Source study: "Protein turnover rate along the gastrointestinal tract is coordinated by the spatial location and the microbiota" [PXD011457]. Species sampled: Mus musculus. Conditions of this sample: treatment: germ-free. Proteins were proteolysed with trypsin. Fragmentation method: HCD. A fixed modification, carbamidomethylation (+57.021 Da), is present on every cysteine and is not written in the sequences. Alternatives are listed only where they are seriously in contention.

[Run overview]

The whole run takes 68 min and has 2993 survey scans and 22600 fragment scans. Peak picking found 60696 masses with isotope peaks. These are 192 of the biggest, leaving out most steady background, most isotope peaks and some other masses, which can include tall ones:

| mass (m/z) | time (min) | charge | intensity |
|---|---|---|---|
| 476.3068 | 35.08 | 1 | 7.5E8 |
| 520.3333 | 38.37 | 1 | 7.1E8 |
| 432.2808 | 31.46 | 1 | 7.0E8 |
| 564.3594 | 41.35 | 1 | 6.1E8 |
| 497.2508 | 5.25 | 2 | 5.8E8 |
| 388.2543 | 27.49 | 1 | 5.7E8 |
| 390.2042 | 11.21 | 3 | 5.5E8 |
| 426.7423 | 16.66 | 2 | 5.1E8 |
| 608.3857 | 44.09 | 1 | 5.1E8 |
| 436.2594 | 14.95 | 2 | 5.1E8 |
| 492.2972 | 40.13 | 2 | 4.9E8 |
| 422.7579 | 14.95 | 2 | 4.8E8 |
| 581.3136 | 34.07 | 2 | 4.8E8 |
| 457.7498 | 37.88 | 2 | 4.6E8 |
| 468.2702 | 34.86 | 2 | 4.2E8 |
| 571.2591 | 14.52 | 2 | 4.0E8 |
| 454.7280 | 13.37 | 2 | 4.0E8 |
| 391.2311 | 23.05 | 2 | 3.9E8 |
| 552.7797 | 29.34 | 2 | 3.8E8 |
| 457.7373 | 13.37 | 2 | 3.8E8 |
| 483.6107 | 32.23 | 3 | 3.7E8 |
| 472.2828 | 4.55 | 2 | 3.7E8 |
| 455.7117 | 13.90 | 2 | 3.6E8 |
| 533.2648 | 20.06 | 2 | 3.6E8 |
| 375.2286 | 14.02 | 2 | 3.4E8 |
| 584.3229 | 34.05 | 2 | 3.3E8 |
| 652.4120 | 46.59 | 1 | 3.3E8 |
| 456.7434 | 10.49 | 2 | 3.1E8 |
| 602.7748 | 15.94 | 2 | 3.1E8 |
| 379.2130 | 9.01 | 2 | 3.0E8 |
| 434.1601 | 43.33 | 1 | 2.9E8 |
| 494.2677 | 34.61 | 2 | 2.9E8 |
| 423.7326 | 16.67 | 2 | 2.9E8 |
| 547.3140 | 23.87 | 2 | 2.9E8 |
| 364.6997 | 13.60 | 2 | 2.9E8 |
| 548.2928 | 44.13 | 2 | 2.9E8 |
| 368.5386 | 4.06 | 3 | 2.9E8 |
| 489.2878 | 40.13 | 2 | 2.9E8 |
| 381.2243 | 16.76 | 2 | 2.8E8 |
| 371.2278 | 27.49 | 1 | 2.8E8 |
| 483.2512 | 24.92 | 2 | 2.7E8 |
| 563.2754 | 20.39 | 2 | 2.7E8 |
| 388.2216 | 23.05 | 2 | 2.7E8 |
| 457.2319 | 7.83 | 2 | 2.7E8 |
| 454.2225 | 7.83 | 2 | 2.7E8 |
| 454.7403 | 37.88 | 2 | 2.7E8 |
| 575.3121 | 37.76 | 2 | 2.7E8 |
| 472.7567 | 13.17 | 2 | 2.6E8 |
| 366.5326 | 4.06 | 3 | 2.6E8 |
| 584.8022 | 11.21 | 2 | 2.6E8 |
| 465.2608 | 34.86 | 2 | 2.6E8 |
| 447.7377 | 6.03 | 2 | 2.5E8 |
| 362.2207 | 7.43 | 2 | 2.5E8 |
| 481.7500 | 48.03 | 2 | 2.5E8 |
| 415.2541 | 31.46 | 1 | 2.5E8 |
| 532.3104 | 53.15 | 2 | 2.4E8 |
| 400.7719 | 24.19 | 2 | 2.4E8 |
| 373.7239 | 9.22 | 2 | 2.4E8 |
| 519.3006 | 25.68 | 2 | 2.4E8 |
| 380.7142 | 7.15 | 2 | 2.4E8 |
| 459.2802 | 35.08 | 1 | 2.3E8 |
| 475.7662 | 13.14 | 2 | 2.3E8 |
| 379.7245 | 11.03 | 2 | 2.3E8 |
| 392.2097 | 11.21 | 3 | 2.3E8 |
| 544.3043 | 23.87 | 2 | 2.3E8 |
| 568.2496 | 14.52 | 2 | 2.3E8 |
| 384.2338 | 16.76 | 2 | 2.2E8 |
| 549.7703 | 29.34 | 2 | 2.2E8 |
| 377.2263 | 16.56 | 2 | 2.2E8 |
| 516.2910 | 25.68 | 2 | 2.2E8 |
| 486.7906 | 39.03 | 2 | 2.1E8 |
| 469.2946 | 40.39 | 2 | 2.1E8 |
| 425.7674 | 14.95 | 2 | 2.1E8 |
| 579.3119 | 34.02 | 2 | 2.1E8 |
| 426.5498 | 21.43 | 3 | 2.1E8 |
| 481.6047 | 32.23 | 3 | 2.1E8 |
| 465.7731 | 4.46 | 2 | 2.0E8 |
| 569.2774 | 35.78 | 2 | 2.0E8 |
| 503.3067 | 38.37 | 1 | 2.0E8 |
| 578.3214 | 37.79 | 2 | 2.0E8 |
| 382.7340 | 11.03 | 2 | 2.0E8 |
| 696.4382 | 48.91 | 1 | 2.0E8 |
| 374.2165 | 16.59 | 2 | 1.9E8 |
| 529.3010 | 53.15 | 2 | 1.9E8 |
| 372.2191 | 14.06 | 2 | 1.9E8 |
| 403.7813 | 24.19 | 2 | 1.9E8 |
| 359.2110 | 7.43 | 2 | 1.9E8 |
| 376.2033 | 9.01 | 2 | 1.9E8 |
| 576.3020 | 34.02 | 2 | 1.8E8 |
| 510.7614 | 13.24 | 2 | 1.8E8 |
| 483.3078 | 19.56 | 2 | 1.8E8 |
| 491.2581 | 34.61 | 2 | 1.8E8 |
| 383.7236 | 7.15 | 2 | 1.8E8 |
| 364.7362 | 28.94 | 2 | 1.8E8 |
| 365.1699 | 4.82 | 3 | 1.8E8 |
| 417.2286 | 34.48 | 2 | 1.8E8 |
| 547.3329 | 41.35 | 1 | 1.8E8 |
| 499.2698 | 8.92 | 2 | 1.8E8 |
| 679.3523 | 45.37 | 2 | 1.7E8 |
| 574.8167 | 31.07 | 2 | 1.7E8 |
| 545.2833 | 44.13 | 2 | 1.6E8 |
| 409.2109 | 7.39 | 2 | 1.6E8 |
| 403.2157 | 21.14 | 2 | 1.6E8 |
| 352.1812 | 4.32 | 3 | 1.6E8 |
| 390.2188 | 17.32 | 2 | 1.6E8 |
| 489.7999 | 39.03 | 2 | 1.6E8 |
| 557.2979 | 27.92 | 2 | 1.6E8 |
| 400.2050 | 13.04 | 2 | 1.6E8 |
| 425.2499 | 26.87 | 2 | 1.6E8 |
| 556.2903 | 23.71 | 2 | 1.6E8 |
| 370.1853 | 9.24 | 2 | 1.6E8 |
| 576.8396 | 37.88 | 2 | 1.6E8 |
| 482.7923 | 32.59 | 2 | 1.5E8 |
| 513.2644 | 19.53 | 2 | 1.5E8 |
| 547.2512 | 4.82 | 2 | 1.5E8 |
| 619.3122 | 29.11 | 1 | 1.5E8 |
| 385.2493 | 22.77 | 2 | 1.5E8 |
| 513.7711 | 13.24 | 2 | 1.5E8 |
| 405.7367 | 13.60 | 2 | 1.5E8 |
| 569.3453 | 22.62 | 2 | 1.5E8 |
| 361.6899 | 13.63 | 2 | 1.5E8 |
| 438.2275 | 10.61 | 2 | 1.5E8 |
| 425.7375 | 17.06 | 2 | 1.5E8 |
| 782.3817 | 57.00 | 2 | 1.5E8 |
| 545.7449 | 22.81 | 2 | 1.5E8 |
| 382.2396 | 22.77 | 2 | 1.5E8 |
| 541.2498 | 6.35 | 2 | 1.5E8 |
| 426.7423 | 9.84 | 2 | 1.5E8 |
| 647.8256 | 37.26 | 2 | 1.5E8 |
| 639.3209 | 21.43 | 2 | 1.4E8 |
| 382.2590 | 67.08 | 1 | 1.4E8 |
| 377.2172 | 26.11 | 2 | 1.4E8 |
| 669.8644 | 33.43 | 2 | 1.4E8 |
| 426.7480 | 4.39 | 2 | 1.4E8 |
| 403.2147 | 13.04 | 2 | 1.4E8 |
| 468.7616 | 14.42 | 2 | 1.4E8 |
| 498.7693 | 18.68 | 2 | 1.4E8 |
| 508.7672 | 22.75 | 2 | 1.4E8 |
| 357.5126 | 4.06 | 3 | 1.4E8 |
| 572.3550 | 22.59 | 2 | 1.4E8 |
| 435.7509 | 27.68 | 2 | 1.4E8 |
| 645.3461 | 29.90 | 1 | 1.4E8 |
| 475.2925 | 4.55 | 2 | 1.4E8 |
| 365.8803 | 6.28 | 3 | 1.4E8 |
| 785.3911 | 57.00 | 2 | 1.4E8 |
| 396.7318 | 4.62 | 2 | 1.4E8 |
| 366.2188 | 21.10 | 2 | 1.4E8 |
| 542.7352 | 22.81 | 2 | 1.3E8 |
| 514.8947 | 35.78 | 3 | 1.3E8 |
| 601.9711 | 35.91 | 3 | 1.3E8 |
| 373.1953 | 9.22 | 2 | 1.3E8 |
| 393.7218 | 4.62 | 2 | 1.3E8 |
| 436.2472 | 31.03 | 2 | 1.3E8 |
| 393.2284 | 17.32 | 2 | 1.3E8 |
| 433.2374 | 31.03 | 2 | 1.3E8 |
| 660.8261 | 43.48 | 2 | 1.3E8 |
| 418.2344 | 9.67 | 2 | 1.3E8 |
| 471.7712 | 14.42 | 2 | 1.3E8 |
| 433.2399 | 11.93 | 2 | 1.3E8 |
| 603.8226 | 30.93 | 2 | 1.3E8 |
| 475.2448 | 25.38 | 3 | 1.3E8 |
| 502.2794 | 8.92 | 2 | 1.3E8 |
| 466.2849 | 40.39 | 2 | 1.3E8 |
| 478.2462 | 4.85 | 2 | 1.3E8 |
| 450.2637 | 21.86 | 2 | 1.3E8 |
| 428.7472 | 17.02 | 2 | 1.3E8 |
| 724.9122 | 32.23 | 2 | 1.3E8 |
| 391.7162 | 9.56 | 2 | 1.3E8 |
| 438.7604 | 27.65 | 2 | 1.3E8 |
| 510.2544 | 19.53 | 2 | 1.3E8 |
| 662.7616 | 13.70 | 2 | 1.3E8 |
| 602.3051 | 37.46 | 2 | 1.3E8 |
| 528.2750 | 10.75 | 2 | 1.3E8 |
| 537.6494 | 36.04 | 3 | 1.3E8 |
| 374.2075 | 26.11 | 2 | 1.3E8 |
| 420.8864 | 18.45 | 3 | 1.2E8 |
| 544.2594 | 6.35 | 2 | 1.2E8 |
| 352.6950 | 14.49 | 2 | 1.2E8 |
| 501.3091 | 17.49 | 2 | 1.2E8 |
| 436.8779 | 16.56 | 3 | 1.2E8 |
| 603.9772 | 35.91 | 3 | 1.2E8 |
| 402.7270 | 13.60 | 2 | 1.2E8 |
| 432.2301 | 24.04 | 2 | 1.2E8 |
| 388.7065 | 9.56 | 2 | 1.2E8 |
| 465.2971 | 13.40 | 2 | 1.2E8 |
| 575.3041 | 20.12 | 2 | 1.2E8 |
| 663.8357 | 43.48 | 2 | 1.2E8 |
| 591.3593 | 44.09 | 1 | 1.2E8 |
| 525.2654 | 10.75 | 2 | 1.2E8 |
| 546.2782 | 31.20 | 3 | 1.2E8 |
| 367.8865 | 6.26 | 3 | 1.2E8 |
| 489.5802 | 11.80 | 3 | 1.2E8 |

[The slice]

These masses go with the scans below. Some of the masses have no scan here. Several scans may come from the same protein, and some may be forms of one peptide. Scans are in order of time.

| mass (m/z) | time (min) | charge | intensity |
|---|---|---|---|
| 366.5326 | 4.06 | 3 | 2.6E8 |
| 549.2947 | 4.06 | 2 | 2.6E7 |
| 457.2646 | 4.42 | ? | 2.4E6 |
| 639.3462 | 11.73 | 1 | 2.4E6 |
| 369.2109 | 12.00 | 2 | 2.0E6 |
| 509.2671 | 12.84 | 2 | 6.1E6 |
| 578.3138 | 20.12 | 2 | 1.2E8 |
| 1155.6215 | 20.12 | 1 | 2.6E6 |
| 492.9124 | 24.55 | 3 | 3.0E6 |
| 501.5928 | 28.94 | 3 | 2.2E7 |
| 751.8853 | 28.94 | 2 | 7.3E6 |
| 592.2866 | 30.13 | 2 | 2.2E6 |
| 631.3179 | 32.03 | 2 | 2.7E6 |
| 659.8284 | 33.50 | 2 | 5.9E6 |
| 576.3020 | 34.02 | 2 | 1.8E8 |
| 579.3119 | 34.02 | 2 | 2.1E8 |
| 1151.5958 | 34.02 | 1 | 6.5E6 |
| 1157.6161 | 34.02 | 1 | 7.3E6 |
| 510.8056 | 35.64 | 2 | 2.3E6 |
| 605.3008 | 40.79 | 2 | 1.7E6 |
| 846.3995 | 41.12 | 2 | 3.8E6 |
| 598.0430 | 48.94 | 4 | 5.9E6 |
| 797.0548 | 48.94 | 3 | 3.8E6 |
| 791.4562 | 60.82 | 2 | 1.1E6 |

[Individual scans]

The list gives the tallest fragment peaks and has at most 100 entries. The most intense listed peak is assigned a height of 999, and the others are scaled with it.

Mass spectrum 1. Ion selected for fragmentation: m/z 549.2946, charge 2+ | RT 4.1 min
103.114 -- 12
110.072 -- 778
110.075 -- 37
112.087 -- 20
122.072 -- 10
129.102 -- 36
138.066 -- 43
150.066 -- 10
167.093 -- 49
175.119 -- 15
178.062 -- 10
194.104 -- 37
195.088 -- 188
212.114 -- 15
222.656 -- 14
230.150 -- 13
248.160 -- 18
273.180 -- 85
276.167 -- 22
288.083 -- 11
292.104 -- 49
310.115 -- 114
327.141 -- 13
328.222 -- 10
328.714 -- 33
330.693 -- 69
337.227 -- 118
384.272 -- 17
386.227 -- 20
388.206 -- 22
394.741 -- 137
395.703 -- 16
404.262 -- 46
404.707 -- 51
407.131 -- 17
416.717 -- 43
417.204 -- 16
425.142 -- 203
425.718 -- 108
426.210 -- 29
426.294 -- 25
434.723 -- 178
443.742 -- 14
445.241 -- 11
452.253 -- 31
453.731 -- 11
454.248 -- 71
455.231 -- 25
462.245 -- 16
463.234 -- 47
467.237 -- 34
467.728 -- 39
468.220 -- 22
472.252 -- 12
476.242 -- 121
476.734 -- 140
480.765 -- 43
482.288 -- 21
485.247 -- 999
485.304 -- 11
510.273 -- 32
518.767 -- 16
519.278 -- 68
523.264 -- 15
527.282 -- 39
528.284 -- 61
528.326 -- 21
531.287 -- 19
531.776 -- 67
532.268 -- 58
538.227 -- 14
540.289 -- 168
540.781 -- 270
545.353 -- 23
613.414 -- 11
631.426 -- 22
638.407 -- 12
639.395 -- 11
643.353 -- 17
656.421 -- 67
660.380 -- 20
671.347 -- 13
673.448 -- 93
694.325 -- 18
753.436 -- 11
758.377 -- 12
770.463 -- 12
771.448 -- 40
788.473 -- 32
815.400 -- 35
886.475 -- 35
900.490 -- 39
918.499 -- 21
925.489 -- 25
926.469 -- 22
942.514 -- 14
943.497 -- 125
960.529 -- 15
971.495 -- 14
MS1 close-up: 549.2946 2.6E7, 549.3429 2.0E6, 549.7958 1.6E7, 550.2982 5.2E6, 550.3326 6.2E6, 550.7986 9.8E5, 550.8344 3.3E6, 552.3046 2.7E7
Interpretation: HGDDLRRTK
Certainty: 99%
Fragment assignments: 248.160 [y2], 404.262 [y3], 673.448 [y5], 337.227 [y5²⁺], 788.473 [y6], 394.741 [y6²⁺], 452.253 [y7²⁺], 960.529 [y8], 480.765 [y8²⁺], 195.088 [b2], 310.115 [b3], 425.142 [b4], 538.227 [b5], 694.325 [b6], 425.718 [b7²⁺], 476.242 [b8²⁺], 129.102 [y1-H2O], 230.150 [y2-H2O], 656.421 [y5-NH3], 328.222 [y5-H2O²⁺], 328.714 [y5-NH3²⁺], 770.463 [y6-H2O], 771.448 [y6-NH3], 386.227 [y6-NH3²⁺], 886.475 [y7-NH3], 443.742 [y7-NH3²⁺], 942.514 [y8-H2O], 943.497 [y8-NH3], 472.252 [y8-NH3²⁺], 292.104 [b3-H2O], 407.131 [b4-H2O], 417.204 [b7-NH3²⁺], 467.237 [b8-H2O²⁺], 467.728 [b8-NH3²⁺], 167.093 [a2], 540.289 [parent-H2O²⁺], 540.781 [parent-NH3²⁺], 288.083 [int GDD], 426.294 [int LRR], 110.072 [Imm-H], 112.087 [Imm-R-NH3]

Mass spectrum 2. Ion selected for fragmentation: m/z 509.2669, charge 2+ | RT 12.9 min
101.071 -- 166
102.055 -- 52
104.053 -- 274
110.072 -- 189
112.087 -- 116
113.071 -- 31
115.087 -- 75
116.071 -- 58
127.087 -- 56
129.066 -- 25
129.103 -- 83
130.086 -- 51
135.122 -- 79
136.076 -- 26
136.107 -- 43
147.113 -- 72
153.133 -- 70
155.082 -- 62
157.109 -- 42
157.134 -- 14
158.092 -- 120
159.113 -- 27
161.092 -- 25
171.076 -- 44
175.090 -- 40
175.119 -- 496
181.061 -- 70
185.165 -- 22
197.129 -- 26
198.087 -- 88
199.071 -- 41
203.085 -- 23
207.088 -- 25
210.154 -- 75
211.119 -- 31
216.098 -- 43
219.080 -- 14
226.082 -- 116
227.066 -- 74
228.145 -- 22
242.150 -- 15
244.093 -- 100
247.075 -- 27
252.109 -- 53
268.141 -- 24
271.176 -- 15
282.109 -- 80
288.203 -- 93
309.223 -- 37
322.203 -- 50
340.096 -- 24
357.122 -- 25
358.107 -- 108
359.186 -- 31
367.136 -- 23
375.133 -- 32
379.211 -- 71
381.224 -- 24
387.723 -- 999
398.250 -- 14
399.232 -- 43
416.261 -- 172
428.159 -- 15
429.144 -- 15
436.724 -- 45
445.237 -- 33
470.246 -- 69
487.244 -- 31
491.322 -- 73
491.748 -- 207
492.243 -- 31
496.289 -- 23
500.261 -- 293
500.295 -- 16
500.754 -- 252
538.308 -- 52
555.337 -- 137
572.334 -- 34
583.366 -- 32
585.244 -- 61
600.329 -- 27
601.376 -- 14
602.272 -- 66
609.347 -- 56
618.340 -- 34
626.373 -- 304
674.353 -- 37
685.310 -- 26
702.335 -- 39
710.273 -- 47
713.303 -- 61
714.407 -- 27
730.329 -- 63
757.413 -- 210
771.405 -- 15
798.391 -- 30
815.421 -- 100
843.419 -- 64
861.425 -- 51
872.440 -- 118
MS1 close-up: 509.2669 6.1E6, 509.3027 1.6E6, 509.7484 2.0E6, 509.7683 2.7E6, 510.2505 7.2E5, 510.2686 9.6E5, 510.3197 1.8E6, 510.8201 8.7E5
Interpretation: QDMARQLR
Certainty: 99%
Fragment assignments: 175.119 [y1], 288.203 [y2], 416.261 [y3], 322.203 [y5²⁺], 387.723 [y6²⁺], 445.237 [y7²⁺], 244.093 [b2], 375.133 [b3], 602.272 [b5], 730.329 [b6], 843.419 [b7], 157.109 [y1-H2O], 158.092 [y1-NH3], 271.176 [y2-NH3], 398.250 [y3-H2O], 399.232 [y3-NH3], 555.337 [y4-NH3], 626.373 [y5-NH3], 757.413 [y6-NH3], 379.211 [y6-NH3²⁺], 872.440 [y7-NH3], 436.724 [y7-NH3²⁺], 226.082 [b2-H2O], 227.066 [b2-NH3], 357.122 [b3-H2O], 358.107 [b3-NH3], 428.159 [b4-H2O], 429.144 [b4-NH3], 585.244 [b5-NH3], 713.303 [b6-NH3], 101.071 [a1], 216.098 [a2], 702.335 [a6], 815.421 [a7], 500.261 [parent-H2O²⁺], 500.754 [parent-NH3²⁺], 175.090 [int MA-CO], 203.085 [int MA], 219.080 [int DM-CO], 228.145 [int AR], 242.150 [int QL], 247.075 [int DM], 359.186 [int MAR], 487.244 [int MARQ], 104.053 [Imm-M], 112.087 [Imm-R-NH3]

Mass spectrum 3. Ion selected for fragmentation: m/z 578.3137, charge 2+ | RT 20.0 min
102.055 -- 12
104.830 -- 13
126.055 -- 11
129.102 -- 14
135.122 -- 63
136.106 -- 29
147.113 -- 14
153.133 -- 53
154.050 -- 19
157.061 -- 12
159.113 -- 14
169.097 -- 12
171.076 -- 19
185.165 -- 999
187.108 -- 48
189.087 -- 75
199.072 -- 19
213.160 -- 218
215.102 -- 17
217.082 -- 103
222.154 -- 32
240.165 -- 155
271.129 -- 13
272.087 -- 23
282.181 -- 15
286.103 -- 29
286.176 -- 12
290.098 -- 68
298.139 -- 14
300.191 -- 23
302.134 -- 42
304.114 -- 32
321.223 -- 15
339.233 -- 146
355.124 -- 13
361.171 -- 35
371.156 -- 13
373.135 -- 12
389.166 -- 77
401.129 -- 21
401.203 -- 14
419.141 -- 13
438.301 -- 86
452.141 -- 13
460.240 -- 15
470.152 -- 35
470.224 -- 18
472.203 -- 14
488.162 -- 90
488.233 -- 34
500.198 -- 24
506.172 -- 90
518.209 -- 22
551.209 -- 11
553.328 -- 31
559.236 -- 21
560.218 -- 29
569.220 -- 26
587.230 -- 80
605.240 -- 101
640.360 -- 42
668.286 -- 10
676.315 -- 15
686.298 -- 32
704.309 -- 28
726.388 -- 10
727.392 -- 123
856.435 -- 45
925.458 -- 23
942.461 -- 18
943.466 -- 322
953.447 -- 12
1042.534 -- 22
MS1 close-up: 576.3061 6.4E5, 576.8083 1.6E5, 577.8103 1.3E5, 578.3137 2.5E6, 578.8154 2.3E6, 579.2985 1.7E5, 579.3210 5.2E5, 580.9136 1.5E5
Interpretation: LVSESSDVVSK[+6.0201]
Certainty: 99%
Fragment assignments: 153.133 [y1], 240.165 [y2], 339.233 [y3], 438.301 [y4], 553.328 [y5], 640.360 [y6], 727.392 [y7], 856.435 [y8], 943.466 [y9], 1042.534 [y10], 213.160 [b2], 300.191 [b3], 135.122 [y1-H2O], 136.106 [y1-NH3], 222.154 [y2-H2O], 321.223 [y3-H2O], 925.458 [y9-H2O], 282.181 [b3-H2O], 185.165 [a2], 159.113 [int VS-CO], 169.097 [int VS-H2O], 187.108 [int VS], 189.087 [int SE-CO], 199.072 [int SE-H2O], 215.102 [int DV], 217.082 [int SE], 272.087 [int SSD-H2O], 286.103 [int SES-H2O], 286.176 [int VVS], 290.098 [int SSD], 302.134 [int SDV], 304.114 [int SES], 389.166 [int SSDV], 401.203 [int SDVV], 419.141 [int ESSD], 102.055 [Imm-E]

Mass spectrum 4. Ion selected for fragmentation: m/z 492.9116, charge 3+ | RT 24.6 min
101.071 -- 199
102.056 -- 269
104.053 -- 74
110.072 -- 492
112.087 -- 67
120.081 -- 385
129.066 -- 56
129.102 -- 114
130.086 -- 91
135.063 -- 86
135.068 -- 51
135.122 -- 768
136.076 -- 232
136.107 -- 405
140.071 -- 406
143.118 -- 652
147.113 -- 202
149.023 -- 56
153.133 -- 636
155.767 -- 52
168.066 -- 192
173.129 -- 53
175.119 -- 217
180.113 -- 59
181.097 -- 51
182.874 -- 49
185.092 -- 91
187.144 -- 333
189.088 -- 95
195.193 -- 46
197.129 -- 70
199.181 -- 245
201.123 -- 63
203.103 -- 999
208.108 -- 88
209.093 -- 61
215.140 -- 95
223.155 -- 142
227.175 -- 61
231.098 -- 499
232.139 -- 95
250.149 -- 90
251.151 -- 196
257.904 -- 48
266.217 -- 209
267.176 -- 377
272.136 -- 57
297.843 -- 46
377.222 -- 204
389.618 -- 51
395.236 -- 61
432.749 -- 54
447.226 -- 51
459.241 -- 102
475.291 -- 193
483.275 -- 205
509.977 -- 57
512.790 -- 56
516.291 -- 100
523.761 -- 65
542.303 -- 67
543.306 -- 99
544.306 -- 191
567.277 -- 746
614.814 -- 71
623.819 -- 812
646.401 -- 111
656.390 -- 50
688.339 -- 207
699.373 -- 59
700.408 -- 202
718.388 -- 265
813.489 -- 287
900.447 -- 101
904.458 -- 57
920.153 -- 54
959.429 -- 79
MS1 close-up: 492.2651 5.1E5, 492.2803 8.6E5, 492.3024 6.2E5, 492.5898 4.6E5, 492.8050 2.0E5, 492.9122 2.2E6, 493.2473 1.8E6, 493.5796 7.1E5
Interpretation: TEISEMNRNINR
Certainty: 99%
Fragment assignments: 175.119 [y1], 516.291 [y4], 459.241 [y7²⁺], 523.761 [y8²⁺], 567.277 [y9²⁺], 623.819 [y10²⁺], 688.339 [y11²⁺], 231.098 [b2], 272.136 [y2-NH3], 900.447 [y7-NH3], 614.814 [y10-H2O²⁺], 203.103 [a2], 102.056 [Imm-E], 104.053 [Imm-M], 112.087 [Imm-R-NH3]

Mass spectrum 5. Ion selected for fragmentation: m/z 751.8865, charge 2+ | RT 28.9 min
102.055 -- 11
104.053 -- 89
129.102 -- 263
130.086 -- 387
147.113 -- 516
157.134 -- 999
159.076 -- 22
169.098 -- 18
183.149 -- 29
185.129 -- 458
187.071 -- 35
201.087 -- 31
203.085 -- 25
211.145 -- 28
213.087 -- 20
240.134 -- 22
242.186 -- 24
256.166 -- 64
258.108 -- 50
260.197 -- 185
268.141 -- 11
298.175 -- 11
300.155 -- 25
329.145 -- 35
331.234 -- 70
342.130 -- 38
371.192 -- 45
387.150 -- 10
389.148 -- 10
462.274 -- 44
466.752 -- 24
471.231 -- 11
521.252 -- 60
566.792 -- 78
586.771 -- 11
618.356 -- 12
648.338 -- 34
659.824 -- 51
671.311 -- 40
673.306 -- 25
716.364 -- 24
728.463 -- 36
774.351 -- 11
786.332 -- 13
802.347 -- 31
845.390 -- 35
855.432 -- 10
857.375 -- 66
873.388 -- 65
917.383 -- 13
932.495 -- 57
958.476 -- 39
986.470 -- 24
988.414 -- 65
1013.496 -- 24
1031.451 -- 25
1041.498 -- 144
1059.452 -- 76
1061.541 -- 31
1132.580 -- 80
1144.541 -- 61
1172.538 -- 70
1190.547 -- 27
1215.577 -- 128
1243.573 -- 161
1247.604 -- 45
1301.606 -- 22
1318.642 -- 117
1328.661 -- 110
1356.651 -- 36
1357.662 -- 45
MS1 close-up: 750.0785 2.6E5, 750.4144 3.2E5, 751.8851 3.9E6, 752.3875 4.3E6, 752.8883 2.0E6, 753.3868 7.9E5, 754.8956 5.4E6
Interpretation: AIADAEQRGEMAIK
Certainty: 70%
Alternative assignments: AIADAEQRGEMALK, probability 30%
I/L variants: identical fragment masses.
Fragment assignments (top candidate): 147.113 [y1], 260.197 [y2], 331.234 [y3], 462.274 [y4], 648.338 [y6], 932.495 [y8], 466.752 [y8²⁺], 1061.541 [y9], 1132.580 [y10], 566.792 [y10²⁺], 1247.604 [y11], 1318.642 [y12], 659.824 [y12²⁺], 716.364 [y13²⁺], 185.129 [b2], 256.166 [b3], 371.192 [b4], 855.432 [b8], 1041.498 [b10], 521.252 [b10²⁺], 1172.538 [b11], 586.771 [b11²⁺], 1243.573 [b12], 1356.651 [b13], 129.102 [y1-H2O], 130.086 [y1-NH3], 242.186 [y2-H2O], 1301.606 [y12-NH3], 157.134 [a2], 1013.496 [a10], 1144.541 [a11], 1215.577 [a12], 1328.661 [a13], 159.076 [int AD-CO], 187.071 [int AD], 201.087 [int AE], 203.085 [int MA], 258.108 [int EQ], 300.155 [int IAD], 329.145 [int AEQ], 387.150 [int ADAE], 389.148 [int GEMA], 471.231 [int EQRG], 102.055 [Imm-E], 104.053 [Imm-M], 1357.662 [b13+i]

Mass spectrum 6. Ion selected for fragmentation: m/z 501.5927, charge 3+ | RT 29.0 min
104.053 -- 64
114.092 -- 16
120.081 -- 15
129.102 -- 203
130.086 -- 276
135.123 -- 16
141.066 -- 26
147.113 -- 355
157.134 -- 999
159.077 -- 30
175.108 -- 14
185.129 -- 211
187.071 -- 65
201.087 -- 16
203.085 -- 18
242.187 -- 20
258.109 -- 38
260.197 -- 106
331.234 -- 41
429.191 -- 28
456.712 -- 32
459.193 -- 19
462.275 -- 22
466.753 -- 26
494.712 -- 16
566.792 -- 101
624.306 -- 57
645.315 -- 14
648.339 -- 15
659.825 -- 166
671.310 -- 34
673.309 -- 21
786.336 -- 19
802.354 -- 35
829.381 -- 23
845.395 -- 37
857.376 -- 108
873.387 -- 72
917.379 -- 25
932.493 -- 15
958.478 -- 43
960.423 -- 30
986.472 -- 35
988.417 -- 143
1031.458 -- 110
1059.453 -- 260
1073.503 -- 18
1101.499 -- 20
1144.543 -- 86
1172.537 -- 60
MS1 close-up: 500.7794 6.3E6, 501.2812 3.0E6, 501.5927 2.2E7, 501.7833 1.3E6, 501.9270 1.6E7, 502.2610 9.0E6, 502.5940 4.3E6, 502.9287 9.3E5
Interpretation: AIADAEQRGEMAIK
Certainty: 70%
Alternative assignments: AIADAEQRGEMALK, probability 30%
I/L variants: identical fragment masses.
Fragment assignments (top candidate): 147.113 [y1], 260.197 [y2], 331.234 [y3], 462.275 [y4], 648.339 [y6], 932.493 [y8], 466.753 [y8²⁺], 566.792 [y10²⁺], 624.306 [y11²⁺], 659.825 [y12²⁺], 185.129 [b2], 1172.537 [b11], 129.102 [y1-H2O], 130.086 [y1-NH3], 242.187 [y2-H2O], 157.134 [a2], 1144.543 [a11], 159.077 [int AD-CO], 187.071 [int AD], 201.087 [int AE], 203.085 [int MA], 258.109 [int EQ], 104.053 [Imm-M]

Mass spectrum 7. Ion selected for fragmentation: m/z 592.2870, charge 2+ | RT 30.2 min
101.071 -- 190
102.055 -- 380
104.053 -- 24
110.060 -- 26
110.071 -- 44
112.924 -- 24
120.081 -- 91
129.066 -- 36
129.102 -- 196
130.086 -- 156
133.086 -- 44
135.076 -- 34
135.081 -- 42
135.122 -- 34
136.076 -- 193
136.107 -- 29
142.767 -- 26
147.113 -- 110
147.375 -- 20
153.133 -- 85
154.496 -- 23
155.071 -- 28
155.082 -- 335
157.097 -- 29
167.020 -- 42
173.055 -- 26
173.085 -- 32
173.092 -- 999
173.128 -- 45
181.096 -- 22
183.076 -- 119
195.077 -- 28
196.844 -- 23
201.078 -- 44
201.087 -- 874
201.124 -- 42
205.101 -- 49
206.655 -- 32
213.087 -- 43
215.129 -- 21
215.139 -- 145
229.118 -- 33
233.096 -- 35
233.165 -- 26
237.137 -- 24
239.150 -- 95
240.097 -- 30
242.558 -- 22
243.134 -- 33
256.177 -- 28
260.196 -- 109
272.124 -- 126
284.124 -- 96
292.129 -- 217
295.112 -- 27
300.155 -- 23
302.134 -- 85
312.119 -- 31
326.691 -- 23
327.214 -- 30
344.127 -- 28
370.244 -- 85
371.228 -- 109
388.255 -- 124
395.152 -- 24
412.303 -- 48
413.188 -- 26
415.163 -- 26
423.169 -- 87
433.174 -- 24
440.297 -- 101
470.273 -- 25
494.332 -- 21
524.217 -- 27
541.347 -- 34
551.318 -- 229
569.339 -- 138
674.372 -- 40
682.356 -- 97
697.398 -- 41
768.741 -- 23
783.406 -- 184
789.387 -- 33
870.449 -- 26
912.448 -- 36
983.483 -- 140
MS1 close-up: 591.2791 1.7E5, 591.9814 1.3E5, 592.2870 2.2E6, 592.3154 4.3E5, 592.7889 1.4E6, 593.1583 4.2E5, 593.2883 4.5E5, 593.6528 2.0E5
Interpretation: AEAETMYQIK
Certainty: 99%
Fragment assignments: 147.113 [y1], 260.196 [y2], 388.255 [y3], 551.318 [y4], 682.356 [y5], 783.406 [y6], 912.448 [y7], 983.483 [y8], 201.087 [b2], 272.124 [b3], 129.102 [y1-H2O], 130.086 [y1-NH3], 370.244 [y3-H2O], 371.228 [y3-NH3], 183.076 [b2-H2O], 173.092 [a2], 205.101 [int TM-CO], 233.096 [int TM], 284.124 [int AET-H2O], 292.129 [int YQ], 295.112 [int MY], 302.134 [int AET], 423.169 [int MYQ], 433.174 [int AETM], 524.217 [int TMYQ], 101.071 [Imm-Q], 102.055 [Imm-E], 104.053 [Imm-M], 136.076 [Imm-Y]

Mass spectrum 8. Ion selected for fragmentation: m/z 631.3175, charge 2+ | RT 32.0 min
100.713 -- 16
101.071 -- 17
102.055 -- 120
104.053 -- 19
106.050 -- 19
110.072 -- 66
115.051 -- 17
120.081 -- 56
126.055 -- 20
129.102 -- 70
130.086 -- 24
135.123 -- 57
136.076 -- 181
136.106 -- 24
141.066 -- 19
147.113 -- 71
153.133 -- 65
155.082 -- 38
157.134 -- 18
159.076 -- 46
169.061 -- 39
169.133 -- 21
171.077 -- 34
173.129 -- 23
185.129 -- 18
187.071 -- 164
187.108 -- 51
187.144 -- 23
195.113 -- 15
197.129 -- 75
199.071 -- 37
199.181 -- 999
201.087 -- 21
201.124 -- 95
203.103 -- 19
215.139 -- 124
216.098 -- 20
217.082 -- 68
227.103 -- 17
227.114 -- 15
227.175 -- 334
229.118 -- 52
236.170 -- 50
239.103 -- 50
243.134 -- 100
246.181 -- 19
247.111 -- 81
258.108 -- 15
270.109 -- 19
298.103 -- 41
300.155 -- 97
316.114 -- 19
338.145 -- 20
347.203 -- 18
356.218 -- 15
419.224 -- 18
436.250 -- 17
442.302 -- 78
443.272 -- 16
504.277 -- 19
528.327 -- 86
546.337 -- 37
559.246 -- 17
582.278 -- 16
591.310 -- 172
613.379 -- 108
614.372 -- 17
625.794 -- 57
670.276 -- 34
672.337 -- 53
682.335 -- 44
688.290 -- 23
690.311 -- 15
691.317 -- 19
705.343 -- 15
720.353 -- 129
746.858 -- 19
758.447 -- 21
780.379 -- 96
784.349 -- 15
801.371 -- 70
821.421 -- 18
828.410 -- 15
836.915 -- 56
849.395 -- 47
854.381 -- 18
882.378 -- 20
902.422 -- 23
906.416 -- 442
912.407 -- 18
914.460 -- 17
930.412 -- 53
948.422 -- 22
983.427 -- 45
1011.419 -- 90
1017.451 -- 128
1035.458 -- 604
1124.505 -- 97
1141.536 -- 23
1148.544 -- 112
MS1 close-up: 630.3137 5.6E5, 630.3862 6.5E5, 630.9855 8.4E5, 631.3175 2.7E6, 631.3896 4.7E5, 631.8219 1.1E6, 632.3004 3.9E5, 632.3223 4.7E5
Interpretation: LLEGEESRLES
Certainty: 99%
Fragment assignments: 106.050 [y1], 504.277 [y4], 591.310 [y5], 720.353 [y6], 849.395 [y7], 906.416 [y8], 1035.458 [y9], 1148.544 [y10], 227.175 [b2], 356.218 [b3], 914.460 [b8], 217.082 [y2-H2O], 1017.451 [y9-H2O], 199.181 [a2], 159.076 [int EG-CO], 169.061 [int EG-H2O], 187.071 [int EG], 215.139 [int LE-CO], 243.134 [int LE], 298.103 [int EGE-H2O], 300.155 [int LEG], 316.114 [int EGE], 102.055 [Imm-E]

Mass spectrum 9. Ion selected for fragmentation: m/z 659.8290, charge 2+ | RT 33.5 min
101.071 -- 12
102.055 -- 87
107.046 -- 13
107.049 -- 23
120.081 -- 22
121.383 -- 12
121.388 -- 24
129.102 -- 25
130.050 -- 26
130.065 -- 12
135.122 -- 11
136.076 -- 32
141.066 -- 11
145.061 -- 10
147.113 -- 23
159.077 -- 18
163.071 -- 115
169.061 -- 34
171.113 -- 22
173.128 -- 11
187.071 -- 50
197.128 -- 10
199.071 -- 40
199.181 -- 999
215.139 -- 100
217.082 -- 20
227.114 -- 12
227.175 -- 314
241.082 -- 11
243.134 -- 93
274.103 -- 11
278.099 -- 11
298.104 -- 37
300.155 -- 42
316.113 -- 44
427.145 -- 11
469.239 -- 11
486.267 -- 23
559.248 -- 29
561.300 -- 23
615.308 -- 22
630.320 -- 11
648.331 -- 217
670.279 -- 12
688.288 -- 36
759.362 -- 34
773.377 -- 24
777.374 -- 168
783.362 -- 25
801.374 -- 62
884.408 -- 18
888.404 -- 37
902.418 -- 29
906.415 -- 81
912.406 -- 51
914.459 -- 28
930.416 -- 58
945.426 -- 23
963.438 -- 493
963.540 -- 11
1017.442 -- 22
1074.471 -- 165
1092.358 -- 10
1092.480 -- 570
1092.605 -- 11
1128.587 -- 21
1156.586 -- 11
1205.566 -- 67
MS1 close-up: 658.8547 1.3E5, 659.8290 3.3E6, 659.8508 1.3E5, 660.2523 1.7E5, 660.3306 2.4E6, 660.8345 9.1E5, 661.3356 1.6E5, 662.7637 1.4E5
Compared with scan 8, this peptide measures about 57.02 Da heavier. Recurring here: scan 8's b2 and b8. Shifted by that mass: scan 8's y1 to 163.071 (y2 here), y4 to 561.300 (y5 here), y5 to 648.331 (y6 here), y6 to 777.374 (y7 here), y7 to 906.415 (y8 here).
Interpretation: LLEGEESRLESG
Certainty: 99%
Fragment assignments: 163.071 [y2], 561.300 [y5], 648.331 [y6], 777.374 [y7], 906.415 [y8], 963.438 [y9], 1092.480 [y10], 1205.566 [y11], 227.175 [b2], 914.459 [b8], 1156.586 [b10], 145.061 [y2-H2O], 274.103 [y3-H2O], 630.320 [y6-H2O], 759.362 [y7-H2O], 888.404 [y8-H2O], 945.426 [y9-H2O], 1074.471 [y10-H2O], 199.181 [a2], 1128.587 [a10], 159.077 [int EG-CO], 169.061 [int EG-H2O], 187.071 [int EG], 199.071 [int ES-H2O], 215.139 [int LE-CO], 217.082 [int ES], 243.134 [int LE], 298.104 [int EGE-H2O], 300.155 [int LEG], 316.113 [int EGE], 486.267 [int ESRL], 102.055 [Imm-E]

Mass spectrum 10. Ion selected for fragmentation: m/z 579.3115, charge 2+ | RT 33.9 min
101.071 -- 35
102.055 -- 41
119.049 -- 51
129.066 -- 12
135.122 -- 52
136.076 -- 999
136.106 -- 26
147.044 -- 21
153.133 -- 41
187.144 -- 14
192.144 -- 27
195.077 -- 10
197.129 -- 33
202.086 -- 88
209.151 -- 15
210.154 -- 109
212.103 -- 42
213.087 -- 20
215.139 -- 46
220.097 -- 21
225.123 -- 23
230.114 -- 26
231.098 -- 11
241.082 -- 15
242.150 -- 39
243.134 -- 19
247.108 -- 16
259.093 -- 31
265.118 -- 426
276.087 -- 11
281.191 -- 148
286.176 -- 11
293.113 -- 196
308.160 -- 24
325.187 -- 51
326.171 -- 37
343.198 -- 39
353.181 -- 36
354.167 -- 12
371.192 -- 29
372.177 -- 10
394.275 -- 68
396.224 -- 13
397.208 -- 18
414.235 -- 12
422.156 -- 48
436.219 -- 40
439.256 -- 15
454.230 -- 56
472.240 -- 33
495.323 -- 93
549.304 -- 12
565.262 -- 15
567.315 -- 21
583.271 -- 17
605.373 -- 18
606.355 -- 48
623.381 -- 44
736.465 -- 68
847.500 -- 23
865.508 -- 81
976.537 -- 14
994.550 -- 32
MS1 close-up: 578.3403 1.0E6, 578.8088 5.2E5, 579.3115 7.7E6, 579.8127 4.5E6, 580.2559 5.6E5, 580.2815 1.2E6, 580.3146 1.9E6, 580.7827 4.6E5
Interpretation: YEELQTLAGK[+6.0201]
Certainty: 99%
Fragment assignments: 153.133 [y1], 210.154 [y2], 281.191 [y3], 394.275 [y4], 495.323 [y5], 623.381 [y6], 736.465 [y7], 865.508 [y8], 994.550 [y9], 293.113 [b2], 422.156 [b3], 135.122 [y1-H2O], 136.106 [y1-NH3], 192.144 [y2-H2O], 605.373 [y6-H2O], 606.355 [y6-NH3], 847.500 [y8-H2O], 976.537 [y9-H2O], 265.118 [a2], 129.066 [int AG], 187.144 [int TL-CO], 197.129 [int TL-H2O], 212.103 [int QT-H2O], 215.139 [int TL], 225.123 [int EL-H2O], 230.114 [int QT], 231.098 [int EE-CO], 241.082 [int EE-H2O], 242.150 [int LQ], 243.134 [int EL], 259.093 [int EE], 286.176 [int TLA], 325.187 [int LQT-H2O], 343.198 [int LQT], 353.181 [int ELQ-H2O], 354.167 [int EEL-H2O], 371.192 [int ELQ], 372.177 [int EEL], 414.235 [int QTLA], 472.240 [int ELQT], 101.071 [Imm-Q], 102.055 [Imm-E], 136.076 [Imm-Y]

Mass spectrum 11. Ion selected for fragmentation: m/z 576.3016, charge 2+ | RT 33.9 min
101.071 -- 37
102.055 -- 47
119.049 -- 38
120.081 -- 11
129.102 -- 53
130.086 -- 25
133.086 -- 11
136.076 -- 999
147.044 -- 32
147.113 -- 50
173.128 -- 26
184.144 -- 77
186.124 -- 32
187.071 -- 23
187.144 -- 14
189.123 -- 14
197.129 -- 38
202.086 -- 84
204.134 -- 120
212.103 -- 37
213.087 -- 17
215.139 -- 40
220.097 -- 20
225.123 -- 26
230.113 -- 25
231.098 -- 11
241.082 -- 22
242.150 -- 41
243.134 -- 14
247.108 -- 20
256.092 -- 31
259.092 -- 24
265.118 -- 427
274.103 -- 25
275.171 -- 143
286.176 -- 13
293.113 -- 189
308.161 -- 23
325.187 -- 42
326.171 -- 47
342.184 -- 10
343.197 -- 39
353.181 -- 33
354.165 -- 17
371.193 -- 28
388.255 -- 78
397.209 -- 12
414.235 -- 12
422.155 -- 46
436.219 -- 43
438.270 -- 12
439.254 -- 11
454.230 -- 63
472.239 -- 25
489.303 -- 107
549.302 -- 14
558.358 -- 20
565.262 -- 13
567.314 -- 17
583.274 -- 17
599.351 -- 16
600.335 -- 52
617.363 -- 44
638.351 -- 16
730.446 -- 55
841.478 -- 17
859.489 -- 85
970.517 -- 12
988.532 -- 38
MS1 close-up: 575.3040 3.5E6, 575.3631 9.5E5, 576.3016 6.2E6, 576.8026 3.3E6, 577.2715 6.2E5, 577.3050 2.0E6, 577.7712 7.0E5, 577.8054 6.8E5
Compared with scan 10, the neutral mass is about 6.02 Da lighter. The peaks in common include that scan's b2 and b3. Shifted by that mass: scan 10's y1 to 147.113, y2 to 204.134, y3 to 275.171, y4 to 388.255, y5 to 489.303.
Interpretation: YEELQTLAGK
Certainty: 98%
Fragment assignments: 147.113 [y1], 204.134 [y2], 275.171 [y3], 388.255 [y4], 489.303 [y5], 617.363 [y6], 730.446 [y7], 859.489 [y8], 988.532 [y9], 293.113 [b2], 422.155 [b3], 129.102 [y1-H2O], 130.086 [y1-NH3], 186.124 [y2-H2O], 599.351 [y6-H2O], 600.335 [y6-NH3], 841.478 [y8-H2O], 970.517 [y9-H2O], 265.118 [a2], 187.144 [int TL-CO], 197.129 [int TL-H2O], 212.103 [int QT-H2O], 215.139 [int TL], 225.123 [int EL-H2O], 230.113 [int QT], 231.098 [int EE-CO], 241.082 [int EE-H2O], 242.150 [int LQ], 243.134 [int EL], 259.092 [int EE], 286.176 [int TLA], 325.187 [int LQT-H2O], 343.197 [int LQT], 353.181 [int ELQ-H2O], 371.193 [int ELQ], 414.235 [int QTLA], 472.239 [int ELQT], 101.071 [Imm-Q], 102.055 [Imm-E], 136.076 [Imm-Y]

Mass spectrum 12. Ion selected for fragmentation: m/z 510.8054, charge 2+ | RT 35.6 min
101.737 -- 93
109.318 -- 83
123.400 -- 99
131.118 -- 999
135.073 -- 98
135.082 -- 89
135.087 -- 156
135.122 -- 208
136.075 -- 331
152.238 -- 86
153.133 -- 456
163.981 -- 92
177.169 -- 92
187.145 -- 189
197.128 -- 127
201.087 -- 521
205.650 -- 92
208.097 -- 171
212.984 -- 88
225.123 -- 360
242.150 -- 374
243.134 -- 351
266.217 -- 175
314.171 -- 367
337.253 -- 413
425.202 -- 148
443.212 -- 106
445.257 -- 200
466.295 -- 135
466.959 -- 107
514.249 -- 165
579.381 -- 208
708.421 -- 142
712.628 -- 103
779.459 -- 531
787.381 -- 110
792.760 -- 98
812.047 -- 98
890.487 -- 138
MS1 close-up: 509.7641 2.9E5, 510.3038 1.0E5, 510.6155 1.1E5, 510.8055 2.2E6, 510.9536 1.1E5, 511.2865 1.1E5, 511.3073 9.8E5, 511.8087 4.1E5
Interpretation: LQAEIEALK[+6.0201]
Certainty: 99%
Fragment assignments: 153.133 [y1], 266.217 [y2], 337.253 [y3], 466.295 [y4], 579.381 [y5], 708.421 [y6], 779.459 [y7], 242.150 [b2], 135.122 [y1-H2O], 890.487 [y8-NH3], 445.257 [y8-H2O²⁺], 225.123 [b2-NH3], 425.202 [b4-NH3], 314.171 [int AEI], 443.212 [int AEIE]

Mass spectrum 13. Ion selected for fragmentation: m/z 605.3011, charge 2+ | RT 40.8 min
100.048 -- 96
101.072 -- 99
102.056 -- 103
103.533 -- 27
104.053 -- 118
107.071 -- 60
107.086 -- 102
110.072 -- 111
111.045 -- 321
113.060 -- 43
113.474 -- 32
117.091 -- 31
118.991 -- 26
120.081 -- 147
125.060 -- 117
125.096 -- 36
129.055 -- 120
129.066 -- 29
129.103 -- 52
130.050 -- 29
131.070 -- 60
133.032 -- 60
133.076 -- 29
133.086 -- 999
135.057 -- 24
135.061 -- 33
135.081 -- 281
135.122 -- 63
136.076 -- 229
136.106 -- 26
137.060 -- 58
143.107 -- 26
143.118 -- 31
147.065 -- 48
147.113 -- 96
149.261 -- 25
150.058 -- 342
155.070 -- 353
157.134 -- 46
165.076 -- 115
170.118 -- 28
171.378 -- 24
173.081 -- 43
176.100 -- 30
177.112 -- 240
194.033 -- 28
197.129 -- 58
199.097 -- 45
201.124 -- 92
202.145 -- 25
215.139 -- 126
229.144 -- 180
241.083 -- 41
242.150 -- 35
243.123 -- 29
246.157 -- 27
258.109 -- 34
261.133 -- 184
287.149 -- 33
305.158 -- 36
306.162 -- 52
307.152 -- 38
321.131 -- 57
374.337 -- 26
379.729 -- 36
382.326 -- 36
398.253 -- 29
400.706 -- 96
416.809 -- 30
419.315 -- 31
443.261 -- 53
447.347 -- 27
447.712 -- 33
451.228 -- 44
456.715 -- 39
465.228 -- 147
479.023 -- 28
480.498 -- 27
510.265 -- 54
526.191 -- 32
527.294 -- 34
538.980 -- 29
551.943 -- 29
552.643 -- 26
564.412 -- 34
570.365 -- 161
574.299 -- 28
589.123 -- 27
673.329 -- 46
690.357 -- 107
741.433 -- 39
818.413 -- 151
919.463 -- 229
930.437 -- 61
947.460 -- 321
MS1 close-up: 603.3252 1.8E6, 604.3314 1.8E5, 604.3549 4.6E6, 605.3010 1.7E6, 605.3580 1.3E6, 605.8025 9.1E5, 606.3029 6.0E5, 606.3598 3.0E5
Interpretation: QLREYQELM
Certainty: 99%
Fragment assignments: 150.058 [y1], 242.150 [b2], 398.253 [b3], 527.294 [b4], 690.357 [b5], 818.413 [b6], 947.460 [b7], 510.265 [b4-NH3], 673.329 [b5-NH3], 400.706 [b6-H2O²⁺], 930.437 [b7-NH3], 465.228 [b7-H2O²⁺], 101.072 [a1], 919.463 [a7], 102.056 [Imm-E], 104.053 [Imm-M], 136.076 [Imm-Y]

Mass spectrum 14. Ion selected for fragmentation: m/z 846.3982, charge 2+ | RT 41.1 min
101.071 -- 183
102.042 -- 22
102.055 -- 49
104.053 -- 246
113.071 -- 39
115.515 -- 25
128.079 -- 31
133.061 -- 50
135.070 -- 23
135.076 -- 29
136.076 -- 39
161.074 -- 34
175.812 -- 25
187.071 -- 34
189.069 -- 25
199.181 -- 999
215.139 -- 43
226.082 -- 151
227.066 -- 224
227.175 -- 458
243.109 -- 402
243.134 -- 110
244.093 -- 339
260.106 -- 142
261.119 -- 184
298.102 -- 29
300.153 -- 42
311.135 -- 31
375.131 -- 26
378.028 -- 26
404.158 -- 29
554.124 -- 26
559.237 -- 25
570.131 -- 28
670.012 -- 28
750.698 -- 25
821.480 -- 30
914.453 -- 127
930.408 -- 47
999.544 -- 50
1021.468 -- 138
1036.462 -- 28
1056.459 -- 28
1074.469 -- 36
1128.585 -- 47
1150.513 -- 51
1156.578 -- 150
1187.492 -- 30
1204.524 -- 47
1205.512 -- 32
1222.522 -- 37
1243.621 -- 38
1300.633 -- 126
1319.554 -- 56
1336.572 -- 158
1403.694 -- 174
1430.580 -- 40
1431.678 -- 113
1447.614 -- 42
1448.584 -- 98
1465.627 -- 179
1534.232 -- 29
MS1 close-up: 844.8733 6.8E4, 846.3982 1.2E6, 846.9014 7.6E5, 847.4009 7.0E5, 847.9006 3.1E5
Against scan 9, this peptide measures about 373.14 Da heavier. Recurring here: that scan's b2, b8 and b10. Shifted by that mass: scan 9's y6 to 1021.468 (y9 here), y7 to 1150.513 (y10 here), y9 to 1336.572 (y12 here), y10 to 1465.627 (y13 here).
Interpretation: LLEGEESRLESGMQN
Certainty: 99%
Fragment assignments: 133.061 [y1], 261.119 [y2], 1021.468 [y9], 1150.513 [y10], 1336.572 [y12], 1465.627 [y13], 227.175 [b2], 914.453 [b8], 1156.578 [b10], 1243.621 [b11], 1300.633 [b12], 1431.678 [b13], 243.109 [y2-H2O], 244.093 [y2-NH3], 375.131 [y3-NH3], 1319.554 [y12-NH3], 1447.614 [y13-H2O], 1448.584 [y13-NH3], 199.181 [a2], 1128.585 [a10], 161.074 [int GM-CO], 187.071 [int EG], 189.069 [int GM], 215.139 [int LE-CO], 243.134 [int LE], 260.106 [int MQ], 300.153 [int LEG], 404.158 [int SGMQ], 101.071 [Imm-Q], 102.055 [Imm-E], 104.053 [Imm-M]

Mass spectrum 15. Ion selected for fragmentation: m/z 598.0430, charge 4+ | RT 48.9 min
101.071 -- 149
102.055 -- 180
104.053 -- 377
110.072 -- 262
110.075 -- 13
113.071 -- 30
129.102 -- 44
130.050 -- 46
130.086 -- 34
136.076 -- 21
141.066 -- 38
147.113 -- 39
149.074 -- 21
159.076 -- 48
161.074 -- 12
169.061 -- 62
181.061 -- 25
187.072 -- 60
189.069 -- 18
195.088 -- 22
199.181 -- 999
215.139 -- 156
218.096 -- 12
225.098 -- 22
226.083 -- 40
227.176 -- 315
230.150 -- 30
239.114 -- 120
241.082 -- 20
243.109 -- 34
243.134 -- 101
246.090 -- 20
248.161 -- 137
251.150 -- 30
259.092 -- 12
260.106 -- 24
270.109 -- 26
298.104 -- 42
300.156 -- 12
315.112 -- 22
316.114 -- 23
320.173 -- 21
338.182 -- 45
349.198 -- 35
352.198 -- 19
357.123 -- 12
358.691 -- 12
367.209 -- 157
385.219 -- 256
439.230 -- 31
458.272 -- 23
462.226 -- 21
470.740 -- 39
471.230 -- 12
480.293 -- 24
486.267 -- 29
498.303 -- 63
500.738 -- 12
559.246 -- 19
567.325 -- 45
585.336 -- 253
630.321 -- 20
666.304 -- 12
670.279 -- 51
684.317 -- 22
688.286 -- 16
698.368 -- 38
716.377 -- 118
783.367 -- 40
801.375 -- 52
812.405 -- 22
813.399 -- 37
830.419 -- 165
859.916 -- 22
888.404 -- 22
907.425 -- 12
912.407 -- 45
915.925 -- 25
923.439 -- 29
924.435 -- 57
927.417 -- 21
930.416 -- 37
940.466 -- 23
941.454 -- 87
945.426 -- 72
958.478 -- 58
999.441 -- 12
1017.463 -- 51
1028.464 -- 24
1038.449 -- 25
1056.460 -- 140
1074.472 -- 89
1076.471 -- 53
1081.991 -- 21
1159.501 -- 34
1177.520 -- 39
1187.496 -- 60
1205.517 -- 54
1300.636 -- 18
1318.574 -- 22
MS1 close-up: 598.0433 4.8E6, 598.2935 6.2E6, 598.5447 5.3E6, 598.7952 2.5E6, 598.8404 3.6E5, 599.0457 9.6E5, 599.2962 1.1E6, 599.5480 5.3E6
Relative to scan 14, the neutral mass is about 697.36 Da heavier. Shared peaks include scan 14's b2 and b12. Moved by the same mass: that scan's y1 to 830.419 (y7 here), y2 to 958.478 (y8 here).
Interpretation: LLEGEESRLESGMQNMSIHTK
Certainty: 99%
Fragment assignments: 147.113 [y1], 248.161 [y2], 385.219 [y3], 498.303 [y4], 585.336 [y5], 716.377 [y6], 358.691 [y6²⁺], 830.419 [y7], 958.478 [y8], 859.916 [y15²⁺], 924.435 [y16²⁺], 1017.463 [y18²⁺], 1081.991 [y19²⁺], 227.176 [b2], 1300.636 [b12], 129.102 [y1-H2O], 130.086 [y1-NH3], 230.150 [y2-H2O], 367.209 [y3-H2O], 480.293 [y4-H2O], 567.325 [y5-H2O], 698.368 [y6-H2O], 812.405 [y7-H2O], 813.399 [y7-NH3], 940.466 [y8-H2O], 941.454 [y8-NH3], 470.740 [y8-H2O²⁺], 471.230 [y8-NH3²⁺], 915.925 [y16-NH3²⁺], 199.181 [a2], 159.076 [int EG-CO], 161.074 [int GM-CO], 169.061 [int EG-H2O], 187.072 [int EG], 189.069 [int GM], 215.139 [int LE-CO], 218.096 [int NM-CO], 239.114 [int HT], 241.082 [int EE-H2O], 243.109 [int QN], 243.134 [int LE], 246.090 [int NM], 251.150 [int IH], 259.092 [int EE], 260.106 [int MQ], 298.104 [int EGE-H2O], 300.156 [int LEG], 316.114 [int EGE], 320.173 [int SIH-H2O], 338.182 [int SIH], 352.198 [int IHT], 439.230 [int SIHT], 486.267 [int ESRL], 101.071 [Imm-Q], 102.055 [Imm-E], 104.053 [Imm-M], 110.072 [Imm-H]

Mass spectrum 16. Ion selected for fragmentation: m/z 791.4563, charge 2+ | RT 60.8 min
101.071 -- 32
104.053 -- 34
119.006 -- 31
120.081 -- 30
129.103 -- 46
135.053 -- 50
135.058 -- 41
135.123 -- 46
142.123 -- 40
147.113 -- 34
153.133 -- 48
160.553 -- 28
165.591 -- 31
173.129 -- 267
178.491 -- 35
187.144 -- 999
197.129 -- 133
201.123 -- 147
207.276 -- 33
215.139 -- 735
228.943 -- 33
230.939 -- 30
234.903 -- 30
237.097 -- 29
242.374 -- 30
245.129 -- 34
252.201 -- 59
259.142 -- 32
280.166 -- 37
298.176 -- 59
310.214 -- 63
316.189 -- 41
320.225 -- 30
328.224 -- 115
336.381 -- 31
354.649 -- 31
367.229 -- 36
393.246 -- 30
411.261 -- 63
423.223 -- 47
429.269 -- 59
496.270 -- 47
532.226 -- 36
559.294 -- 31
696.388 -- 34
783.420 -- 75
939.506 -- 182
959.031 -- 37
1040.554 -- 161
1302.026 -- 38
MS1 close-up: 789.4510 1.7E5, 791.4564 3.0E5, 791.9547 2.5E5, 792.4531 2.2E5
Interpretation: TILTLTGVSSLEDVK[+6.0201]
Certainty: 99%
Fragment assignments: 153.133 [y1], 252.201 [y2], 367.229 [y3], 496.270 [y4], 696.388 [y6], 783.420 [y7], 939.506 [y9], 1040.554 [y10], 215.139 [b2], 328.224 [b3], 429.269 [b4], 135.123 [y1-H2O], 197.129 [b2-H2O], 310.214 [b3-H2O], 411.261 [b4-H2O], 187.144 [a2], 173.129 [int SL-CO], 201.123 [int SL], 298.176 [int TLT-H2O], 316.189 [int TLT]

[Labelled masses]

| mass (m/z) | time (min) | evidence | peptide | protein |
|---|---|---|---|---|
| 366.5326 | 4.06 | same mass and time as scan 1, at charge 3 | HGDDLRRTK | Krt8 (or a close relative) |
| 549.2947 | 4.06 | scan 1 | HGDDLRRTK | Krt8 (or a close relative) |
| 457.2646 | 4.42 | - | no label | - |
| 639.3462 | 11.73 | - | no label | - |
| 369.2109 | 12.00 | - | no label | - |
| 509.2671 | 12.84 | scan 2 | QDMARQLR | Krt8 (or a close relative) |
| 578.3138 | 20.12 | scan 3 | LVSESSDVVSK[+6.0201] | Krt8 (or a close relative) |
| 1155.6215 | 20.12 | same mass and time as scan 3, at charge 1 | LVSESSDVVSK[+6.0201] | Krt8 (or a close relative) |
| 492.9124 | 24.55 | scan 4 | TEISEMNRNINR | Krt8 (or a close relative) |
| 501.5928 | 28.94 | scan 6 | AIADAEQRGEMAIK (I or L uncertain) | Krt8 (or a close relative) |
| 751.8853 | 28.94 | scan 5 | AIADAEQRGEMAIK (I or L uncertain) | Krt8 (or a close relative) |
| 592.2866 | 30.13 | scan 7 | AEAETMYQIK | Krt8 (or a close relative) |
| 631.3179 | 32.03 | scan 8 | LLEGEESRLES | Krt8 (or a close relative) |
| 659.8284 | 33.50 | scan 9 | LLEGEESRLESG | Krt8 (or a close relative) |
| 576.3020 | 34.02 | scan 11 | YEELQTLAGK | Krt8 (or a close relative) |
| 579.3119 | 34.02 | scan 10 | YEELQTLAGK[+6.0201] | Krt8 (or a close relative) |
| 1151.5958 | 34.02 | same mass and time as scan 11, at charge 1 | YEELQTLAGK | Krt8 (or a close relative) |
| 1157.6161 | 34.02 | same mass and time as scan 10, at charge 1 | YEELQTLAGK[+6.0201] | Krt8 (or a close relative) |
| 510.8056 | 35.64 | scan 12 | LQAEIEALK[+6.0201] | Krt8 (or a close relative) |
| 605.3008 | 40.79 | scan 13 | QLREYQELM | Krt8 (or a close relative) |
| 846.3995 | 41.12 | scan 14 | LLEGEESRLESGMQN | Krt8 (or a close relative) |
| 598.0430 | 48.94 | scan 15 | LLEGEESRLESGMQNMSIHTK | Krt8 (or a close relative) |
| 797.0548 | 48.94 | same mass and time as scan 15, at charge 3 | LLEGEESRLESGMQNMSIHTK | Krt8 (or a close relative) |
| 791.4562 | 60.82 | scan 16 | TILTLTGVSSLEDVK[+6.0201] | Pgp |

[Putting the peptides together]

- Scans 1, 2, 3, 4, 5, 6, 7, 8, 9, 10, 11, 12, 13, 14 and 15: 13 peptides of Keratin, type II cytoskeletal 8 (Krt8, P11679). These scans cover residues 282-331, 340-353, 371-384, 400-420 and 480-490 of its 490 residues. 3 of the peptides could also come from a close relative.